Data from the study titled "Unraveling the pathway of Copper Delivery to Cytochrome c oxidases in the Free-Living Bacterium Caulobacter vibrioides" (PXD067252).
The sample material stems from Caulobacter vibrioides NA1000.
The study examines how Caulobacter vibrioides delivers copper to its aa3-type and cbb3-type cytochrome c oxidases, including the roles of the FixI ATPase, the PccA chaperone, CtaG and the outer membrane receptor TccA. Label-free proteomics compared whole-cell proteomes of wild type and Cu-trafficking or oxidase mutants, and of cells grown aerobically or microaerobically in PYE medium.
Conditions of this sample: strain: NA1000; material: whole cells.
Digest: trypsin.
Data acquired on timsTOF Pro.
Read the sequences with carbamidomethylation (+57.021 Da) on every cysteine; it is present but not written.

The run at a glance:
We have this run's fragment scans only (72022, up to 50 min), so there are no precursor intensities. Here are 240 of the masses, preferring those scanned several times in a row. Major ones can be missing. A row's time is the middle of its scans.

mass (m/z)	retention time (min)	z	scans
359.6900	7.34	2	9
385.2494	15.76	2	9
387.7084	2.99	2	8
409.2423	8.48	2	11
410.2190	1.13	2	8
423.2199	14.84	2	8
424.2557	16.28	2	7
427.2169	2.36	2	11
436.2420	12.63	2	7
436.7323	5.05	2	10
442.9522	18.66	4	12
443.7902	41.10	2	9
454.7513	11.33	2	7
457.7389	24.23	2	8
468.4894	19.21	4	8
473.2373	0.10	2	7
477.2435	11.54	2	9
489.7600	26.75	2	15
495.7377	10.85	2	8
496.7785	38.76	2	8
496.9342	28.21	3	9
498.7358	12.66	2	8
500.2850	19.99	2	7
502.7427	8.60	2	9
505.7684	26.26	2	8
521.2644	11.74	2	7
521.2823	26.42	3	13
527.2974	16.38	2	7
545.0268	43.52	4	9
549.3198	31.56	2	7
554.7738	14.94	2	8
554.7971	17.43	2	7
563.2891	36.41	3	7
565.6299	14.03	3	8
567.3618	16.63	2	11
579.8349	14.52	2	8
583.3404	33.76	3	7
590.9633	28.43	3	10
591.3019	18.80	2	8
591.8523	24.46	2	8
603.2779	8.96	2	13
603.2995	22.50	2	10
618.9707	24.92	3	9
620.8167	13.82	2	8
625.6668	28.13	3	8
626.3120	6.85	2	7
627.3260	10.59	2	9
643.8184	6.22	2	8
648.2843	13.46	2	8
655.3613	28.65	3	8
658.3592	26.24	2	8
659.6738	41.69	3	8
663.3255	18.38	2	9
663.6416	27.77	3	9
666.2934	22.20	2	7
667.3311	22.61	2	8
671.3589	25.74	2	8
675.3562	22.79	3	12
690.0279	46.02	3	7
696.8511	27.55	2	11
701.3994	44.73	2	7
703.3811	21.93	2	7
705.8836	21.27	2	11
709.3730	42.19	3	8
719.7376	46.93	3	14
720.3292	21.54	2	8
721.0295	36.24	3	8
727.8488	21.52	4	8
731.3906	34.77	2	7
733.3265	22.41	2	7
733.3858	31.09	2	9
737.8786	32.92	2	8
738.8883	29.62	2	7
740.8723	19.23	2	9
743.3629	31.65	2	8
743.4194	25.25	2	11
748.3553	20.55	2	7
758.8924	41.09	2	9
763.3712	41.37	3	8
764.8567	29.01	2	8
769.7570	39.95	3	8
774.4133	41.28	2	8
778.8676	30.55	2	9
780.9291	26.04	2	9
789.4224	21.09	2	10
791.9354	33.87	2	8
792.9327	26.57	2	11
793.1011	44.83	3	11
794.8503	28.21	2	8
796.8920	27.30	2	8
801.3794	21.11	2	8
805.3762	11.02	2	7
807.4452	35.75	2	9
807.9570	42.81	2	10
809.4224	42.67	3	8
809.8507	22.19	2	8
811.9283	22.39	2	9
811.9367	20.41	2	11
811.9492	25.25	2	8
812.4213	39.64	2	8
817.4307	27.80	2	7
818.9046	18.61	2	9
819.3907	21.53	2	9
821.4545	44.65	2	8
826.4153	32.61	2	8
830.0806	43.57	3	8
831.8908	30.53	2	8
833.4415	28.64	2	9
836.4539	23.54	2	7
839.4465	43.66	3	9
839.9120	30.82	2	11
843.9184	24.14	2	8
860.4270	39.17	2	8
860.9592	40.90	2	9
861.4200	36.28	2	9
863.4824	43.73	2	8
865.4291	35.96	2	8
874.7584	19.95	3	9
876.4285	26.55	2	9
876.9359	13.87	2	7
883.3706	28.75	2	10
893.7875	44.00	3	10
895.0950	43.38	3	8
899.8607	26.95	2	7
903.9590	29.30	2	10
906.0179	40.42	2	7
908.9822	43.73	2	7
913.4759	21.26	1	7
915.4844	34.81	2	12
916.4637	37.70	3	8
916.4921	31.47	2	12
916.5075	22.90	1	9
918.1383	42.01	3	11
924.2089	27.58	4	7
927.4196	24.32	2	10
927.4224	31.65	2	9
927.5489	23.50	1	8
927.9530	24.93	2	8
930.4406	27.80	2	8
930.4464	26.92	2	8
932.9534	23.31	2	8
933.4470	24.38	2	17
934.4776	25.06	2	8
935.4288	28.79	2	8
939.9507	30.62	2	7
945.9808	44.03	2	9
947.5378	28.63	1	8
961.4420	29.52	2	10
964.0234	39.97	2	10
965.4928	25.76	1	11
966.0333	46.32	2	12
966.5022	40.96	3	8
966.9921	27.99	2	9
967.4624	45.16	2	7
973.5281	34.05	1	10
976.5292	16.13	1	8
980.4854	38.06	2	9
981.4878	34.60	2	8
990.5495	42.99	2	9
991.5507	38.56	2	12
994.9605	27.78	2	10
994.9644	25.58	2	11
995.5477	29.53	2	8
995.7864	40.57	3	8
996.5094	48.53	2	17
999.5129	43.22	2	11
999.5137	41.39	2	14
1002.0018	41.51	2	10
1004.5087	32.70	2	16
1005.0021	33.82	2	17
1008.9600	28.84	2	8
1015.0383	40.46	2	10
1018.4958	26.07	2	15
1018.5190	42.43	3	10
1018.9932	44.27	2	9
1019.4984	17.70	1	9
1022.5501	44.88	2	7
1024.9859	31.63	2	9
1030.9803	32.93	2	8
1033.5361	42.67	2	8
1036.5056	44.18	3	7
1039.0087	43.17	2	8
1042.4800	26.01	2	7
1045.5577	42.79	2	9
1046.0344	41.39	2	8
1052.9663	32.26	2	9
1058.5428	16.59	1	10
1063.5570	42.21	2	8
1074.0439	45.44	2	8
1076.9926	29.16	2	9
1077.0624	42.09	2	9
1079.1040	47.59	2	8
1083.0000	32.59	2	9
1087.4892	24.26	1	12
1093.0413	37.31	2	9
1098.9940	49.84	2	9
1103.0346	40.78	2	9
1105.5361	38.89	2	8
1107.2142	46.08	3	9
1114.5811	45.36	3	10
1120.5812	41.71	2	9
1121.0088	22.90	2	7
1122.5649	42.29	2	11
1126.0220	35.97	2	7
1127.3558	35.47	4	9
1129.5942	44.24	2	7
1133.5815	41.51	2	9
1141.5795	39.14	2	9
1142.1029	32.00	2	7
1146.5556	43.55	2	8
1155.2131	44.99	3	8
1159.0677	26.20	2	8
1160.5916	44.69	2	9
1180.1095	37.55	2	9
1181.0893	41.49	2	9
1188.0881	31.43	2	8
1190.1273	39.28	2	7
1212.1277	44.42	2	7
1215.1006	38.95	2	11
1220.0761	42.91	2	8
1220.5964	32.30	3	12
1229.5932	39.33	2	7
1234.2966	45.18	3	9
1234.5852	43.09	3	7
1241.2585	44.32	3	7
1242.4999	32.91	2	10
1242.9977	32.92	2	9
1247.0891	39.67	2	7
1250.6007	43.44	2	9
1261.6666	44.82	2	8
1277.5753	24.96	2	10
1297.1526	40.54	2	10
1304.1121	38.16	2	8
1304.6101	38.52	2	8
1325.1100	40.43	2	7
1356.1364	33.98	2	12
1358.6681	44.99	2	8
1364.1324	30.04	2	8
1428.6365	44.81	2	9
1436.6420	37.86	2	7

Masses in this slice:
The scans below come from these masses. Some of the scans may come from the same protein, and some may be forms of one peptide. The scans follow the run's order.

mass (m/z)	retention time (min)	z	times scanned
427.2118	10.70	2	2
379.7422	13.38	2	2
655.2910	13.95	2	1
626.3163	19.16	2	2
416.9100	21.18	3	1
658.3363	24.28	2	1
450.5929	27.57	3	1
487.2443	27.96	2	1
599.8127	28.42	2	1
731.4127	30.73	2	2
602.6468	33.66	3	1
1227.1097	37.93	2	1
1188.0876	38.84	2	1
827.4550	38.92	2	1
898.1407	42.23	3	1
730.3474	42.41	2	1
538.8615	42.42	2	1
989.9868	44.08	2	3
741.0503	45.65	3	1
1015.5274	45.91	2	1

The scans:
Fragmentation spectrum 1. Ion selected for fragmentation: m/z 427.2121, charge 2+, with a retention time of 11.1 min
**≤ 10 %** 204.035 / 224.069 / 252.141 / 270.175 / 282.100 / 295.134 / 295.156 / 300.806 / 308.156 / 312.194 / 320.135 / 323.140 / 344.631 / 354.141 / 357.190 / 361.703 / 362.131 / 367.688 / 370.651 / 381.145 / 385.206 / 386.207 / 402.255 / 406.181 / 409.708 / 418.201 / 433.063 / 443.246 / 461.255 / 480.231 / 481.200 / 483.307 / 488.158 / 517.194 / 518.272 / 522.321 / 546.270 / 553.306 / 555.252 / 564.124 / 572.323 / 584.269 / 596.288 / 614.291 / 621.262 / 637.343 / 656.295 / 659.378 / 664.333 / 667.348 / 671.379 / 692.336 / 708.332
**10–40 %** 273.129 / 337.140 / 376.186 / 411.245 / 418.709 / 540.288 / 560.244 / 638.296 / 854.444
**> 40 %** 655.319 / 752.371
Labelled peaks: [(295.156, "y2-NH3"), (367.688, "y6-H2O++"), (411.245, "y3"), (418.201, "precursor-H2O++"), (540.288, "y4"), (638.296, "y5-NH3"), (655.319, "y5"), (752.371, "y6")]
Candidate peptides:
1. TPDEVHR (0.99)
Protein: DUF885 domain-containing protein (CCNA_02093, A0A0H3C9R8)

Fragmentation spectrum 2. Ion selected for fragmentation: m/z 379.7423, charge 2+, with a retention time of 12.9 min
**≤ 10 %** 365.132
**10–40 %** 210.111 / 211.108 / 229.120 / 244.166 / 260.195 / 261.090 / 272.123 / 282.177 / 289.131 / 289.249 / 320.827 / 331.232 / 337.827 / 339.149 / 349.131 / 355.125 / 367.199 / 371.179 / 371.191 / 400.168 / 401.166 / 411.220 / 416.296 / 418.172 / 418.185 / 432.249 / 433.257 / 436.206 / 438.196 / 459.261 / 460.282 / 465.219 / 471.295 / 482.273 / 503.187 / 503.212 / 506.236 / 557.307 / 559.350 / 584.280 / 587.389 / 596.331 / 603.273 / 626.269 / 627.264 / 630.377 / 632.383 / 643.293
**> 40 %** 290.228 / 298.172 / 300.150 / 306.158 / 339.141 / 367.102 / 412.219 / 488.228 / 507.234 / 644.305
Labelled peaks: [(260.195, "y2"), (282.177, "b3-NH3"), (298.172, "b6-NH3++"), (331.232, "y3"), (411.220, "b4-NH3"), (630.377, "y6")]
Candidate peptides:
1. KAVEAIK (0.60)
2. KAVEALK (0.30)
Leucine and isoleucine cannot be told apart here.
Protein: Nitrogen regulatory protein P-II (glnK, A0A0H3C7U8)

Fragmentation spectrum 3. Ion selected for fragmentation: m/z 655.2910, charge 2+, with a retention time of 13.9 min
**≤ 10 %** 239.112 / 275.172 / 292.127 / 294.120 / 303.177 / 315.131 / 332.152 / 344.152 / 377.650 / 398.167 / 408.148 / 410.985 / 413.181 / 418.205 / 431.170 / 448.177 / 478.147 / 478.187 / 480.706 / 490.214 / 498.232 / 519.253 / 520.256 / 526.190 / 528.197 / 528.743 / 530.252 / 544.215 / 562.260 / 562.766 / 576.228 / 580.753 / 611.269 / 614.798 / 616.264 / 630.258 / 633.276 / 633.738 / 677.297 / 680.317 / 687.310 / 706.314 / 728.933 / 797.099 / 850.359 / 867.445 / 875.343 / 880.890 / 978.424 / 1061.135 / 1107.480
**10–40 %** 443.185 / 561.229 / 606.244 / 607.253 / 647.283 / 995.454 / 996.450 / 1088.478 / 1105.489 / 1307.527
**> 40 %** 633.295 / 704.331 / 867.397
Labelled peaks: [(292.127, "internal QY"), (303.177, "y3"), (315.131, "b3"), (344.152, "y7-NH3++"), (418.205, "y4"), (443.185, "b4"), (498.232, "y9++"), (519.253, "y5"), (562.260, "y10++"), (606.244, "b5"), (611.269, "y11-NH3++"), (616.264, "y6-NH3"), (633.295, "y6"), (677.297, "b6"), (687.310, "y7-NH3"), (704.331, "y7"), (850.359, "y8-NH3"), (867.397, "y8"), (875.343, "b8-NH3"), (978.424, "y9-NH3"), (995.454, "y9"), (1105.489, "y10-H2O")]
Candidate peptides:
1. ADQQYANTDAGR (0.99)
Protein: DUF885 domain-containing protein (CCNA_02093, A0A0H3C9R8)

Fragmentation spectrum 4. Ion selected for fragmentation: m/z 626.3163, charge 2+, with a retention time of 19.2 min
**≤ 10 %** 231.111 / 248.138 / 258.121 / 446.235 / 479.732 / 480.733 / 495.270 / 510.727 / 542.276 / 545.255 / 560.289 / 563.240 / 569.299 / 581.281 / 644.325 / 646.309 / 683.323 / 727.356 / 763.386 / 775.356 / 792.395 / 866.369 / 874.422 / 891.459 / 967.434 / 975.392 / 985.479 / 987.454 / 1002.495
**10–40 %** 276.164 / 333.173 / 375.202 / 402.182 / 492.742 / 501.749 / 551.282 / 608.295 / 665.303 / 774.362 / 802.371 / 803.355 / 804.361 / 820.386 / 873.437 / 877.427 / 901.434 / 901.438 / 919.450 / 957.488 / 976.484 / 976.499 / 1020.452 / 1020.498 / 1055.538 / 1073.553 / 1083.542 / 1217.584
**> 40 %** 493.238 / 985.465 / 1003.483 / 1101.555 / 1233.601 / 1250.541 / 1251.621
Labelled peaks: no ion series assigned
Candidate peptides: unidentified

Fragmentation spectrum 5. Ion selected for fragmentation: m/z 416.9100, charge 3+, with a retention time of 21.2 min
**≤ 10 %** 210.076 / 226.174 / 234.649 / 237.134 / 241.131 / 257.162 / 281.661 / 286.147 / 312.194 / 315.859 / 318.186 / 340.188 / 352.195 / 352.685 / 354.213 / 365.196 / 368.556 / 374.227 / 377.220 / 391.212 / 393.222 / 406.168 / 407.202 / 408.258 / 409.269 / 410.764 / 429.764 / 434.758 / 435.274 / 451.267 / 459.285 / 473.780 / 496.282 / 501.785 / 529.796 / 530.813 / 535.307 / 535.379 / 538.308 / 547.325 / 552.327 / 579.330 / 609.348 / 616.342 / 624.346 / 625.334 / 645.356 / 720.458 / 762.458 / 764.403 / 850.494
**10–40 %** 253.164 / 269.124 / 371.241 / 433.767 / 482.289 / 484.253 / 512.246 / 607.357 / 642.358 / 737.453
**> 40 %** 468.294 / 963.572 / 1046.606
Labelled peaks: [(234.649, "y4++"), (257.162, "y2-NH3"), (269.124, "b2-NH3"), (286.147, "b2"), (340.188, "internal PEL"), (354.213, "y3-NH3"), (365.196, "b3-H2O"), (371.241, "y3"), (391.212, "b6++"), (433.767, "y7++"), (451.267, "y4-NH3"), (468.294, "y4"), (473.780, "y8-NH3++"), (482.289, "y8++"), (484.253, "a4"), (512.246, "b4"), (607.357, "y5-NH3"), (625.334, "b5"), (720.458, "y6-NH3"), (764.403, "b6-NH3"), (963.572, "y8")]
Candidate peptides:
1. ERPELRPPVR (0.99)
Protein: Toxin ParE4 (parE4, Q9A459)

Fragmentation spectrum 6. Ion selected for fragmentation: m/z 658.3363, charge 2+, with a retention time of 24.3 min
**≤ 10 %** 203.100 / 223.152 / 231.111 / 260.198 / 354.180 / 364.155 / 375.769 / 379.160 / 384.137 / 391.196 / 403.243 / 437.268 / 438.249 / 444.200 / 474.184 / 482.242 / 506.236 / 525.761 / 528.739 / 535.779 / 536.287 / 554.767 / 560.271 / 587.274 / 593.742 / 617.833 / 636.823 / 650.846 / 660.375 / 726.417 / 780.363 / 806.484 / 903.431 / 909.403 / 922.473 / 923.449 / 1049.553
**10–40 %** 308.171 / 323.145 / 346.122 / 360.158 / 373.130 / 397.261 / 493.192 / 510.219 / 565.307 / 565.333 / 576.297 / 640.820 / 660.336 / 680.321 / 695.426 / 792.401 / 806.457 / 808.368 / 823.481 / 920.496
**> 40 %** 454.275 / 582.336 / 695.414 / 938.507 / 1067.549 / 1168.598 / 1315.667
Labelled peaks: [(231.111, "b2-H2O"), (260.198, "y2"), (308.171, "internal GHI"), (323.145, "internal QGH"), (346.122, "internal TED"), (360.158, "b3-H2O"), (397.261, "y3"), (454.275, "y4"), (474.184, "internal TEDQ"), (493.192, "b4"), (525.761, "y9-NH3++"), (528.739, "b9++"), (565.307, "y5-NH3"), (576.297, "y10-NH3++"), (582.336, "y5"), (695.414, "y6"), (806.457, "y7-NH3"), (823.481, "y7"), (920.496, "y8-H2O"), (938.507, "y8"), (1049.553, "y9-H2O"), (1067.549, "y9"), (1168.598, "y10"), (1315.667, "precursor")]
Candidate peptides:
1. FTEDQLQGHIK (0.99)
Protein: Penicillin acylase (CCNA_01077, A0A0H3C741)

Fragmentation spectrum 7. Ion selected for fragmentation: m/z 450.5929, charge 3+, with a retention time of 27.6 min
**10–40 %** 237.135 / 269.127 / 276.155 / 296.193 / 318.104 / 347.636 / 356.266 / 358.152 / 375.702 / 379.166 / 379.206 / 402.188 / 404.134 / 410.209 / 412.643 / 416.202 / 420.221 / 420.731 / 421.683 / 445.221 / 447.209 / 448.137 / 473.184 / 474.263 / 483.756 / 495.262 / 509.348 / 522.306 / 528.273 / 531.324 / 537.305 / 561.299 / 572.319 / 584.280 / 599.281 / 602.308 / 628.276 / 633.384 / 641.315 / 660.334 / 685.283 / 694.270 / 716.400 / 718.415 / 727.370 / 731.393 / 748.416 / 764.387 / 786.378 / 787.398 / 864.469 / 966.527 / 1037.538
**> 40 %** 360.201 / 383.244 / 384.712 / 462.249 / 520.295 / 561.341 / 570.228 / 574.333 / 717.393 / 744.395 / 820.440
Labelled peaks: [(296.193, "b3-NH3"), (383.244, "y3"), (483.756, "y8++"), (520.295, "y4"), (531.324, "b5"), (633.384, "y5"), (717.393, "b7"), (731.393, "y6-NH3"), (748.416, "y6"), (966.527, "y8"), (1037.538, "y9")]
Candidate peptides:
1. KIAAFADLHHVK (0.99)
Protein: D-mannonate dehydratase CC0532 (CC_0532, Q9AAR4)

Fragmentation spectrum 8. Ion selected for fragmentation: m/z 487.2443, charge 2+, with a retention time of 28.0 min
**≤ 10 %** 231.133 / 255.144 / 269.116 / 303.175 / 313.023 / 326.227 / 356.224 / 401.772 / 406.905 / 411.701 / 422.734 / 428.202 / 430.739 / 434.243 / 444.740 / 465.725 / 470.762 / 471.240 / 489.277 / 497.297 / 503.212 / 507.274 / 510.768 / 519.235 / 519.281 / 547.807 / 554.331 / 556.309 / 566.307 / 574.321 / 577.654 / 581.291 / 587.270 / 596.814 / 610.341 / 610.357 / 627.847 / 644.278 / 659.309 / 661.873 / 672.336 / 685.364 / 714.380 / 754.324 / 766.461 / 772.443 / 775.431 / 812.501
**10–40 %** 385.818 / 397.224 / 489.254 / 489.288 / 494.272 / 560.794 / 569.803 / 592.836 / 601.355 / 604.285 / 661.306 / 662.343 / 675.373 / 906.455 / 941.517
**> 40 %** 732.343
Labelled peaks: [(303.175, "y3"), (489.254, "y4"), (604.285, "y5"), (644.278, "y6-NH3"), (661.306, "y6"), (732.343, "y7")]
Candidate peptides:
1. AGLAGDWAGR (0.99)
Protein: DUF885 domain-containing protein (CCNA_02093, A0A0H3C9R8)

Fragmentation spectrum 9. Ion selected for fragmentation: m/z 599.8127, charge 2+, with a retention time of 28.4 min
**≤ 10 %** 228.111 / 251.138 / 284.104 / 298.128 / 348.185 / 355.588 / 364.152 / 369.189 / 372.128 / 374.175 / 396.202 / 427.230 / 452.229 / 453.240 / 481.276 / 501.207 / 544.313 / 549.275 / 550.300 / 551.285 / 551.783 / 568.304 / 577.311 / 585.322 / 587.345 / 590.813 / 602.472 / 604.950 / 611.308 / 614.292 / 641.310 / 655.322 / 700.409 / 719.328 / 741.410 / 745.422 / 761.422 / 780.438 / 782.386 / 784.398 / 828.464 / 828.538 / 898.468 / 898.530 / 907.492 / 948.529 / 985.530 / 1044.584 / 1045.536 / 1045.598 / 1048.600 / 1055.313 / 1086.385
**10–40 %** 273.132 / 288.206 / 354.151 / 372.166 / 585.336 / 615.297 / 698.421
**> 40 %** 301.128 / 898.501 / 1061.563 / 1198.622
Labelled peaks: [(273.132, "a2"), (288.206, "y2"), (301.128, "b2"), (354.151, "b3-H2O"), (364.152, "internal YAE"), (372.166, "b3"), (501.207, "b4"), (568.304, "y5-NH3"), (585.336, "y5"), (590.813, "precursor-H2O++"), (614.292, "b5"), (698.421, "y6"), (782.386, "b7"), (898.501, "y8"), (1061.563, "y9"), (1198.622, "precursor")]
Candidate peptides:
1. HYAELPAELR (0.99)
Protein: Penicillin acylase (CCNA_01077, A0A0H3C741)

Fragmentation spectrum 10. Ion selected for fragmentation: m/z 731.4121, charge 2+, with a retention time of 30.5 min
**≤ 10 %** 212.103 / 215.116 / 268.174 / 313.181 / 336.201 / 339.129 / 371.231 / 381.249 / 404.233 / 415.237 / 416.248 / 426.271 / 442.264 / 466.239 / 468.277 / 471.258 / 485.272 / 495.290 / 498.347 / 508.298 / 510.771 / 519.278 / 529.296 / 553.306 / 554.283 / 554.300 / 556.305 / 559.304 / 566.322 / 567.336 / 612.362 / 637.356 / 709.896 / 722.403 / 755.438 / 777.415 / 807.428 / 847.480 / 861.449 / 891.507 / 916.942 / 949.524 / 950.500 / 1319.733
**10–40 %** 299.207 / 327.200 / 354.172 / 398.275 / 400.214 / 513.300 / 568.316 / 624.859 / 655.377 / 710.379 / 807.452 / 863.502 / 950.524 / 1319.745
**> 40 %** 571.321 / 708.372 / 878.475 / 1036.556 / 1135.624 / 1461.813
Labelled peaks: [(299.207, "a4"), (327.200, "b4"), (371.231, "internal AIVS"), (398.275, "a5"), (404.233, "y7++"), (426.271, "b5"), (495.290, "b6-H2O"), (513.300, "b6"), (553.306, "y5-H2O"), (554.300, "y5-NH3"), (559.304, "y11-H2O++"), (568.316, "y11++"), (571.321, "y5"), (624.859, "y12++"), (655.377, "b8"), (708.372, "y6"), (722.403, "precursor-H2O++"), (807.452, "y7"), (891.507, "b10"), (949.524, "y9"), (1036.556, "y10"), (1135.624, "y11"), (1319.745, "y13"), (1461.813, "precursor")]
Candidate peptides:
1. AAAIVSAAVHPALDR (0.99)
Protein: DUF885 domain-containing protein (CCNA_02093, A0A0H3C9R8)

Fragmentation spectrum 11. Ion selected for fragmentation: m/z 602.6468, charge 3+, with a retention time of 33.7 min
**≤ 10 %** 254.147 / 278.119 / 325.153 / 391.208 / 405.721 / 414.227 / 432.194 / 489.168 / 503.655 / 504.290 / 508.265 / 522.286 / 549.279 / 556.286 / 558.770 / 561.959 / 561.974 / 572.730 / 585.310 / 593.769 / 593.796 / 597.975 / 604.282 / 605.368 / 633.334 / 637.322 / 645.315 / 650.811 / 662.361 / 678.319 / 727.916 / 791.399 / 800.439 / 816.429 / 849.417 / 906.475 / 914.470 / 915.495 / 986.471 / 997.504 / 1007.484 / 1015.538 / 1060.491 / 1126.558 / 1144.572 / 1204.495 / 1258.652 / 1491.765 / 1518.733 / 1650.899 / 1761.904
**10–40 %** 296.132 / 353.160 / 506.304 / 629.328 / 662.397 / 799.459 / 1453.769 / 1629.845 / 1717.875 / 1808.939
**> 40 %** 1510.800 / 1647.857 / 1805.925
Labelled peaks: [(254.147, "internal GPV"), (296.132, "b3"), (353.160, "b4"), (391.208, "internal HGPV"), (432.194, "b5-H2O"), (506.304, "y4"), (508.265, "y9++"), (549.279, "b6"), (605.368, "y5"), (629.328, "y11++"), (650.811, "b13++"), (662.361, "b7"), (662.397, "y6"), (791.399, "b8"), (799.459, "y7"), (914.470, "y8"), (997.504, "y9-H2O"), (1007.484, "b10"), (1015.538, "y9"), (1126.558, "y10-H2O"), (1144.572, "y10"), (1453.769, "y13"), (1510.800, "y14"), (1518.733, "b15"), (1629.845, "y15-H2O"), (1647.857, "y15"), (1805.925, "precursor")]
Candidate peptides:
1. SAHGPVLETDHGVFAIR (0.99)
Protein: Penicillin acylase (CCNA_01077, A0A0H3C741)

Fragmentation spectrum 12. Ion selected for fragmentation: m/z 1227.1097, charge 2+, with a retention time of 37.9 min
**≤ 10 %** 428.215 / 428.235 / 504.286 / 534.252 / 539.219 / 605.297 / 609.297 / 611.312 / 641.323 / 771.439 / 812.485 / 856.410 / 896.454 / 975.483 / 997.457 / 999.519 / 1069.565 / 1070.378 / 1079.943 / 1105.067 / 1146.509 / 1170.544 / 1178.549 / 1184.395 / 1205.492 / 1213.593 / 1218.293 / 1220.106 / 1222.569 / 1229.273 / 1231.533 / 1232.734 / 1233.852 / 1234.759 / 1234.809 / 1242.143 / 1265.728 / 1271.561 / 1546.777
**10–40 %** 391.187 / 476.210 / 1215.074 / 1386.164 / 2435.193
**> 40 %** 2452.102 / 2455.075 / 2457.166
Labelled peaks: [(391.187, "y3"), (504.286, "y4"), (975.483, "b18++"), (1069.565, "y9"), (1105.067, "y20++"), (1271.561, "b12"), (1546.777, "y14")]
Candidate peptides:
1. EDVNQAIHSYGGITLHDVITDR (0.90)
Protein: Nitropropane dioxygenase/trans-enoyl-CoA reductase family protein (CCNA_02457, A0A0H3CC55)

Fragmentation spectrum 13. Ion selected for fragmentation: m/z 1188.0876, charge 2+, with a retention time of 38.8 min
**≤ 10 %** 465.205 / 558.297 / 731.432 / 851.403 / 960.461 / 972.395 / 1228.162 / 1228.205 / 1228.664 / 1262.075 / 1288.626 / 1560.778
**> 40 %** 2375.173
Labelled peaks: [(731.432, "y7"), (1560.778, "y15"), (2375.173, "precursor")]
Candidate peptides:
1. TGVTVYGHANGETIEDTIAEAVK (0.60)
Protein: D-mannonate dehydratase CC0532 (CC_0532, Q9AAR4), if the peptide is right

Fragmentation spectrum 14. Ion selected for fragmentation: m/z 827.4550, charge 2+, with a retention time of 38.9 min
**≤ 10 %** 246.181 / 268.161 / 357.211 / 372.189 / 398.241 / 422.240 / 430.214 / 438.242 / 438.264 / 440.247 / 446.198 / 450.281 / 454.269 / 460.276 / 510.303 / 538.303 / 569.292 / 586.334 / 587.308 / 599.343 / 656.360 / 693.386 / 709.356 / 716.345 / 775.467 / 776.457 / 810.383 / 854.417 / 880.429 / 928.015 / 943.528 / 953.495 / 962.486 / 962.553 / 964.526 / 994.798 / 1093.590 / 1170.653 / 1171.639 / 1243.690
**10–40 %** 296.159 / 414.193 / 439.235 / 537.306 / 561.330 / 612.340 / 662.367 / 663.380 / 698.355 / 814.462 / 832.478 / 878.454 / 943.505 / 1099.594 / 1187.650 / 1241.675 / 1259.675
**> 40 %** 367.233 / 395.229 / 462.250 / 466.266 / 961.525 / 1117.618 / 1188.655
Labelled peaks: [(246.181, "y2"), (268.161, "a3"), (296.159, "b3"), (357.211, "y3-H2O"), (367.233, "a4"), (395.229, "b4"), (462.250, "y4"), (466.266, "b5"), (537.306, "b6"), (561.330, "y5"), (662.367, "y6"), (693.386, "b8"), (775.467, "y7"), (814.462, "y8-H2O"), (832.478, "y8"), (943.505, "y9-H2O"), (961.525, "y9"), (1093.590, "b12"), (1099.594, "y11-H2O"), (1117.618, "y11"), (1170.653, "y12-H2O"), (1171.639, "y12-NH3"), (1188.655, "y12"), (1241.675, "y13-H2O"), (1259.675, "y13")]
Candidate peptides:
1. [-18.0106]-EALVAAGVEGLTVSEVK (0.75)
Protein: Nitrogen regulatory protein P-II (glnK, A0A0H3C7U8), if the peptide is right

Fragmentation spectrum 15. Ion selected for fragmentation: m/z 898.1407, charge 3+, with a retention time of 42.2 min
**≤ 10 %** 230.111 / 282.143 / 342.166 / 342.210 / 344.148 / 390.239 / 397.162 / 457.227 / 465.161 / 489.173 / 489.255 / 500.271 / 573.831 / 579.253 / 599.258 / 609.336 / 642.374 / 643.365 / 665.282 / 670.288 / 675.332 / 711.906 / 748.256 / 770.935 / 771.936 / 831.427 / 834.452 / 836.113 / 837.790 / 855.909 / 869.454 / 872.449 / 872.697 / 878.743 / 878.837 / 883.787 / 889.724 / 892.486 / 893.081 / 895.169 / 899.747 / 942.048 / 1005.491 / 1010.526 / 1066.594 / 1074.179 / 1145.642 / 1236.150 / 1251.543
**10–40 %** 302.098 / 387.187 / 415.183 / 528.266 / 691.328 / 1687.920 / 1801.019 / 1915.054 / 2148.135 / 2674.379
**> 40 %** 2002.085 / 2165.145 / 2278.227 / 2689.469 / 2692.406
Labelled peaks: [(302.098, "b3"), (344.148, "internal DDI"), (387.187, "a4"), (390.239, "internal ILY"), (415.183, "b4"), (457.227, "internal DDIL"), (500.271, "a5"), (528.266, "b5"), (573.831, "y10++"), (642.374, "y11++"), (691.328, "b6"), (711.906, "y13-NH3++"), (770.935, "y14++"), (892.486, "y16-NH3++"), (1005.491, "b9"), (1687.920, "y15"), (1801.019, "y16"), (1915.054, "y17"), (2002.085, "y18"), (2148.135, "y19-NH3"), (2165.145, "y19"), (2278.227, "y20"), (2692.406, "precursor")]
Candidate peptides:
1. ADDILYSNLFTGVHGNYLRPSVIK (0.90)
Protein: Nitropropane dioxygenase/trans-enoyl-CoA reductase family protein (CCNA_02457, A0A0H3CC55)

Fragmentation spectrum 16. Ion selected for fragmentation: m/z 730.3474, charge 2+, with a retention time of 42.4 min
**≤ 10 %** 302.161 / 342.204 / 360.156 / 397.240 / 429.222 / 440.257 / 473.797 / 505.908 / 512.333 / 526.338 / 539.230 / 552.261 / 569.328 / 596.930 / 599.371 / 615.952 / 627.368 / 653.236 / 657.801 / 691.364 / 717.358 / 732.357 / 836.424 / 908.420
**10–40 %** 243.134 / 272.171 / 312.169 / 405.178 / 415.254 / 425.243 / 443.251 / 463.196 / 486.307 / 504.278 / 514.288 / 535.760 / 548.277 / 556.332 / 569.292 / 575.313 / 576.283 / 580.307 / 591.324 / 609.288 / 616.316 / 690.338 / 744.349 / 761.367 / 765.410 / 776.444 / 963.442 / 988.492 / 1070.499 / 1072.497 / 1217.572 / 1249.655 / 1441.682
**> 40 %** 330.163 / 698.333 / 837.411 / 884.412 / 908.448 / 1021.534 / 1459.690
Labelled peaks: [(243.134, "b2"), (535.760, "y7++"), (552.261, "y4-NH3"), (569.292, "y4"), (576.283, "b4"), (609.288, "y8++"), (698.333, "y5"), (744.349, "b5-H2O"), (884.412, "y6"), (1070.499, "y7"), (1217.572, "y8"), (1459.690, "precursor")]
Candidate peptides:
1. EIFWWEWAHR (0.99)
Protein: Heme A synthase (ctaA, B8H551)

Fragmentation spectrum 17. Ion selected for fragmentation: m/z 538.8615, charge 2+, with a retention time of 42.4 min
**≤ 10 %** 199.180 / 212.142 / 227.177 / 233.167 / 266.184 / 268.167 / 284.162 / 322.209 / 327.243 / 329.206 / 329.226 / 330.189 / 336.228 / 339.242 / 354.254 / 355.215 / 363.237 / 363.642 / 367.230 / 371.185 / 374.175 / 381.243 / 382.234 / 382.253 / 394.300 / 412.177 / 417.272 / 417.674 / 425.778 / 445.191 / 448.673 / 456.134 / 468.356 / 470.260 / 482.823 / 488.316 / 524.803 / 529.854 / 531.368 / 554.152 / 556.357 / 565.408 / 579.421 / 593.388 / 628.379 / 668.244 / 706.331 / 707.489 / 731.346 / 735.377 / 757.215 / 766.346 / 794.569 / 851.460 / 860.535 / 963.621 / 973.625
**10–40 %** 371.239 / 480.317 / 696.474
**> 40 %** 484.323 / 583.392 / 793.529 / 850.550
Labelled peaks: [(199.180, "a2"), (227.177, "b2"), (266.184, "b3-H2O"), (268.167, "internal LGP"), (363.237, "b4-H2O"), (371.239, "y3"), (425.778, "y8++"), (484.323, "y4"), (529.854, "precursor-H2O++"), (583.392, "y5"), (696.474, "y6"), (793.529, "y7"), (850.550, "y8")]
Candidate peptides:
1. LLGPIVLPVR (0.99)
Protein: Penicillin acylase (CCNA_01077, A0A0H3C741)

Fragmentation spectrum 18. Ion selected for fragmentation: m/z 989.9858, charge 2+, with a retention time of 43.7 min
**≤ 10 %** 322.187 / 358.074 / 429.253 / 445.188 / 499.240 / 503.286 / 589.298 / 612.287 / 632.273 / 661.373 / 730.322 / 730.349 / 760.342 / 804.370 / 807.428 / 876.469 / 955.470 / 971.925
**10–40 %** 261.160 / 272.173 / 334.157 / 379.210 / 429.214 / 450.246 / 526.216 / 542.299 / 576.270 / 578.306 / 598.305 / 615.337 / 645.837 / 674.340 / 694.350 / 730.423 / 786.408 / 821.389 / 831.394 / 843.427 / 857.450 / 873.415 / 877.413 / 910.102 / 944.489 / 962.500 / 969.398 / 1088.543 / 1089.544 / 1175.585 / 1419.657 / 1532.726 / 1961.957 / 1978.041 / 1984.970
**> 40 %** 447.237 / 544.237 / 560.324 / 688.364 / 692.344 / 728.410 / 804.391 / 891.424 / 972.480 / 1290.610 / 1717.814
Labelled peaks: [(261.160, "b2"), (322.187, "y2"), (334.157, "internal FW"), (379.210, "y3"), (429.214, "internal WLE"), (447.237, "b3"), (450.246, "y4"), (544.237, "internal WLED"), (560.324, "b4"), (578.306, "y5"), (692.344, "y6"), (804.370, "y7-NH3"), (804.391, "b6"), (821.389, "y7"), (873.415, "b7-H2O"), (891.424, "b7"), (972.480, "b8-H2O"), (1088.543, "y10"), (1089.544, "y10 iso1"), (1175.585, "y11"), (1290.610, "y12"), (1419.657, "y13"), (1532.726, "y14")]
Candidate peptides:
1. LFWLEDSVPAENQAGFR (0.99)
Protein: D-mannonate dehydratase CC0532 (CC_0532, Q9AAR4)

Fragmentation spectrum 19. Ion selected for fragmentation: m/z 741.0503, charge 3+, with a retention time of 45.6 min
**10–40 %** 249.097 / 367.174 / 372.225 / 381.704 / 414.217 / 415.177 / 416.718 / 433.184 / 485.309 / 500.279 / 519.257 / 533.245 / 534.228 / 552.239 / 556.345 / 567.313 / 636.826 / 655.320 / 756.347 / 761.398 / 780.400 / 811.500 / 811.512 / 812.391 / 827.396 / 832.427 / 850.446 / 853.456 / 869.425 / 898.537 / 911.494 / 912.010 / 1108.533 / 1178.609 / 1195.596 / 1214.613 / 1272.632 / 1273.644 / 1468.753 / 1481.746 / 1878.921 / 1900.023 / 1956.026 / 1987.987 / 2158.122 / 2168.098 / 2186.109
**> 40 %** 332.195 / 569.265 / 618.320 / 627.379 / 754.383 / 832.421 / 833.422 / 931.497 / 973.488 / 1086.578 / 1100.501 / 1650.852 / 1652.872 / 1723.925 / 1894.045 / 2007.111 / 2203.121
Labelled peaks: [(249.097, "b2-NH3"), (332.195, "internal IFA"), (367.174, "b3"), (416.718, "b8-H2O++"), (519.257, "y4"), (552.239, "b5-NH3"), (567.313, "internal PLAVGE"), (569.265, "b5"), (618.320, "y5"), (636.826, "y11++"), (761.398, "b7-H2O"), (832.427, "b8-H2O"), (833.422, "b8-NH3"), (850.446, "b8"), (931.497, "b9-H2O"), (973.488, "y8"), (1086.578, "y9"), (1272.632, "y11"), (1652.872, "y15"), (1956.026, "y18")]
Candidate peptides:
1. QHTTTPLAVGEIFAHVWDAK (0.90)
Protein: D-mannonate dehydratase CC0532 (CC_0532, Q9AAR4)

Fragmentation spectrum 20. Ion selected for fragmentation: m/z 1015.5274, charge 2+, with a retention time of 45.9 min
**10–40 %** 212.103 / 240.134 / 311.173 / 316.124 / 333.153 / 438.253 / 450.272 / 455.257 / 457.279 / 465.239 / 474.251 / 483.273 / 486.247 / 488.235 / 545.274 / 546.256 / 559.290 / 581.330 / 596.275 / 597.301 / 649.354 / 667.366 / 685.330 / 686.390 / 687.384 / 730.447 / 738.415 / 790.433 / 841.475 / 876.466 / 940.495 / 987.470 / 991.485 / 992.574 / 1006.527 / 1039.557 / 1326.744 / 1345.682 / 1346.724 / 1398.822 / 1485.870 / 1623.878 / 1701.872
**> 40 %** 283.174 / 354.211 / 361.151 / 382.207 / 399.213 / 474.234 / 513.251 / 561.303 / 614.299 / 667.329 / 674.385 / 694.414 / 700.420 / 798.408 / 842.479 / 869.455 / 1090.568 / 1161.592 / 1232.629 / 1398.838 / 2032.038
Labelled peaks: [(212.103, "b3"), (283.174, "a4"), (311.173, "b4"), (354.211, "a5"), (382.207, "b5"), (513.251, "b6"), (561.303, "y4"), (596.275, "b7-H2O"), (614.299, "b7"), (667.329, "b8-H2O"), (674.385, "y5"), (685.330, "b8"), (798.408, "b9"), (869.455, "b10"), (876.466, "y7"), (940.495, "b11"), (991.485, "y8"), (1006.527, "precursor-H2O++"), (1039.557, "b12"), (1090.568, "y9"), (1161.592, "y10"), (1232.629, "y11"), (1701.872, "y16-H2O")]
Candidate peptides:
1. GGPVAMTALAAVDMALWDIK (0.99)
Protein: D-mannonate dehydratase CC0532 (CC_0532, Q9AAR4)

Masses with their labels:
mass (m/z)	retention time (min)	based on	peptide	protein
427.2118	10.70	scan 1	TPDEVHR	DUF885 domain-containing protein (A0A0H3C9R8)
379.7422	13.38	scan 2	KAVEAIK (I or L uncertain)	glnK
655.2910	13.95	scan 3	ADQQYANTDAGR	DUF885 domain-containing protein (A0A0H3C9R8)
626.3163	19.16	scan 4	no label	-
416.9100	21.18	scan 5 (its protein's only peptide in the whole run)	ERPELRPPVR	parE4 (rests on one peptide)
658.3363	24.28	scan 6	FTEDQLQGHIK	Penicillin acylase (A0A0H3C741)
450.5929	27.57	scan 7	KIAAFADLHHVK	CC_0532
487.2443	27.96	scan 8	AGLAGDWAGR	DUF885 domain-containing protein (A0A0H3C9R8)
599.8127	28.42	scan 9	HYAELPAELR	Penicillin acylase (A0A0H3C741)
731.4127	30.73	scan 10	AAAIVSAAVHPALDR	DUF885 domain-containing protein (A0A0H3C9R8)
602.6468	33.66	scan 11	SAHGPVLETDHGVFAIR	Penicillin acylase (A0A0H3C741)
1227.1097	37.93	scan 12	EDVNQAIHSYGGITLHDVITDR	Nitropropane dioxygenase/trans-enoyl-CoA reductase family protein (A0A0H3CC55)
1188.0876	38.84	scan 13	TGVTVYGHANGETIEDTIAEAVK (uncertain)	CC_0532, if the peptide is right
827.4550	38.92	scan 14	[-18.0106]-EALVAAGVEGLTVSEVK (uncertain)	glnK, if the peptide is right
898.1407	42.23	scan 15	ADDILYSNLFTGVHGNYLRPSVIK	Nitropropane dioxygenase/trans-enoyl-CoA reductase family protein (A0A0H3CC55)
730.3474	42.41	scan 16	EIFWWEWAHR	ctaA
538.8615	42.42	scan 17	LLGPIVLPVR	Penicillin acylase (A0A0H3C741)
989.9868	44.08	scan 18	LFWLEDSVPAENQAGFR	CC_0532
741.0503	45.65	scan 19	QHTTTPLAVGEIFAHVWDAK	CC_0532
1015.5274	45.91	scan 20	GGPVAMTALAAVDMALWDIK	CC_0532

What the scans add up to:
- Scans 1, 3, 8 and 10: 4 peptides of DUF885 domain-containing protein (CCNA_02093, A0A0H3C9R8). These scans cover residues 243-267, 308-314 and 352-363 of its 615 residues.
- Scans 6, 9, 11 and 17: 4 peptides of Penicillin acylase (CCNA_01077, A0A0H3C741). These scans cover residues 122-131, 308-317, 323-339 and 682-692 of its 700 residues.
- Scans 7, 18, 19 and 20: 4 peptides of D-mannonate dehydratase CC0532 (CC_0532, Q9AAR4). These scans cover residues 79-98, 233-249, 253-272 and 298-309 of its 403 residues. Scan 13 may belong here too.
- Scans 12 and 15: 2 peptides of Nitropropane dioxygenase/trans-enoyl-CoA reductase family protein (CCNA_02457, A0A0H3CC55). These scans cover residues 114-135 and 229-252 of its 335 residues.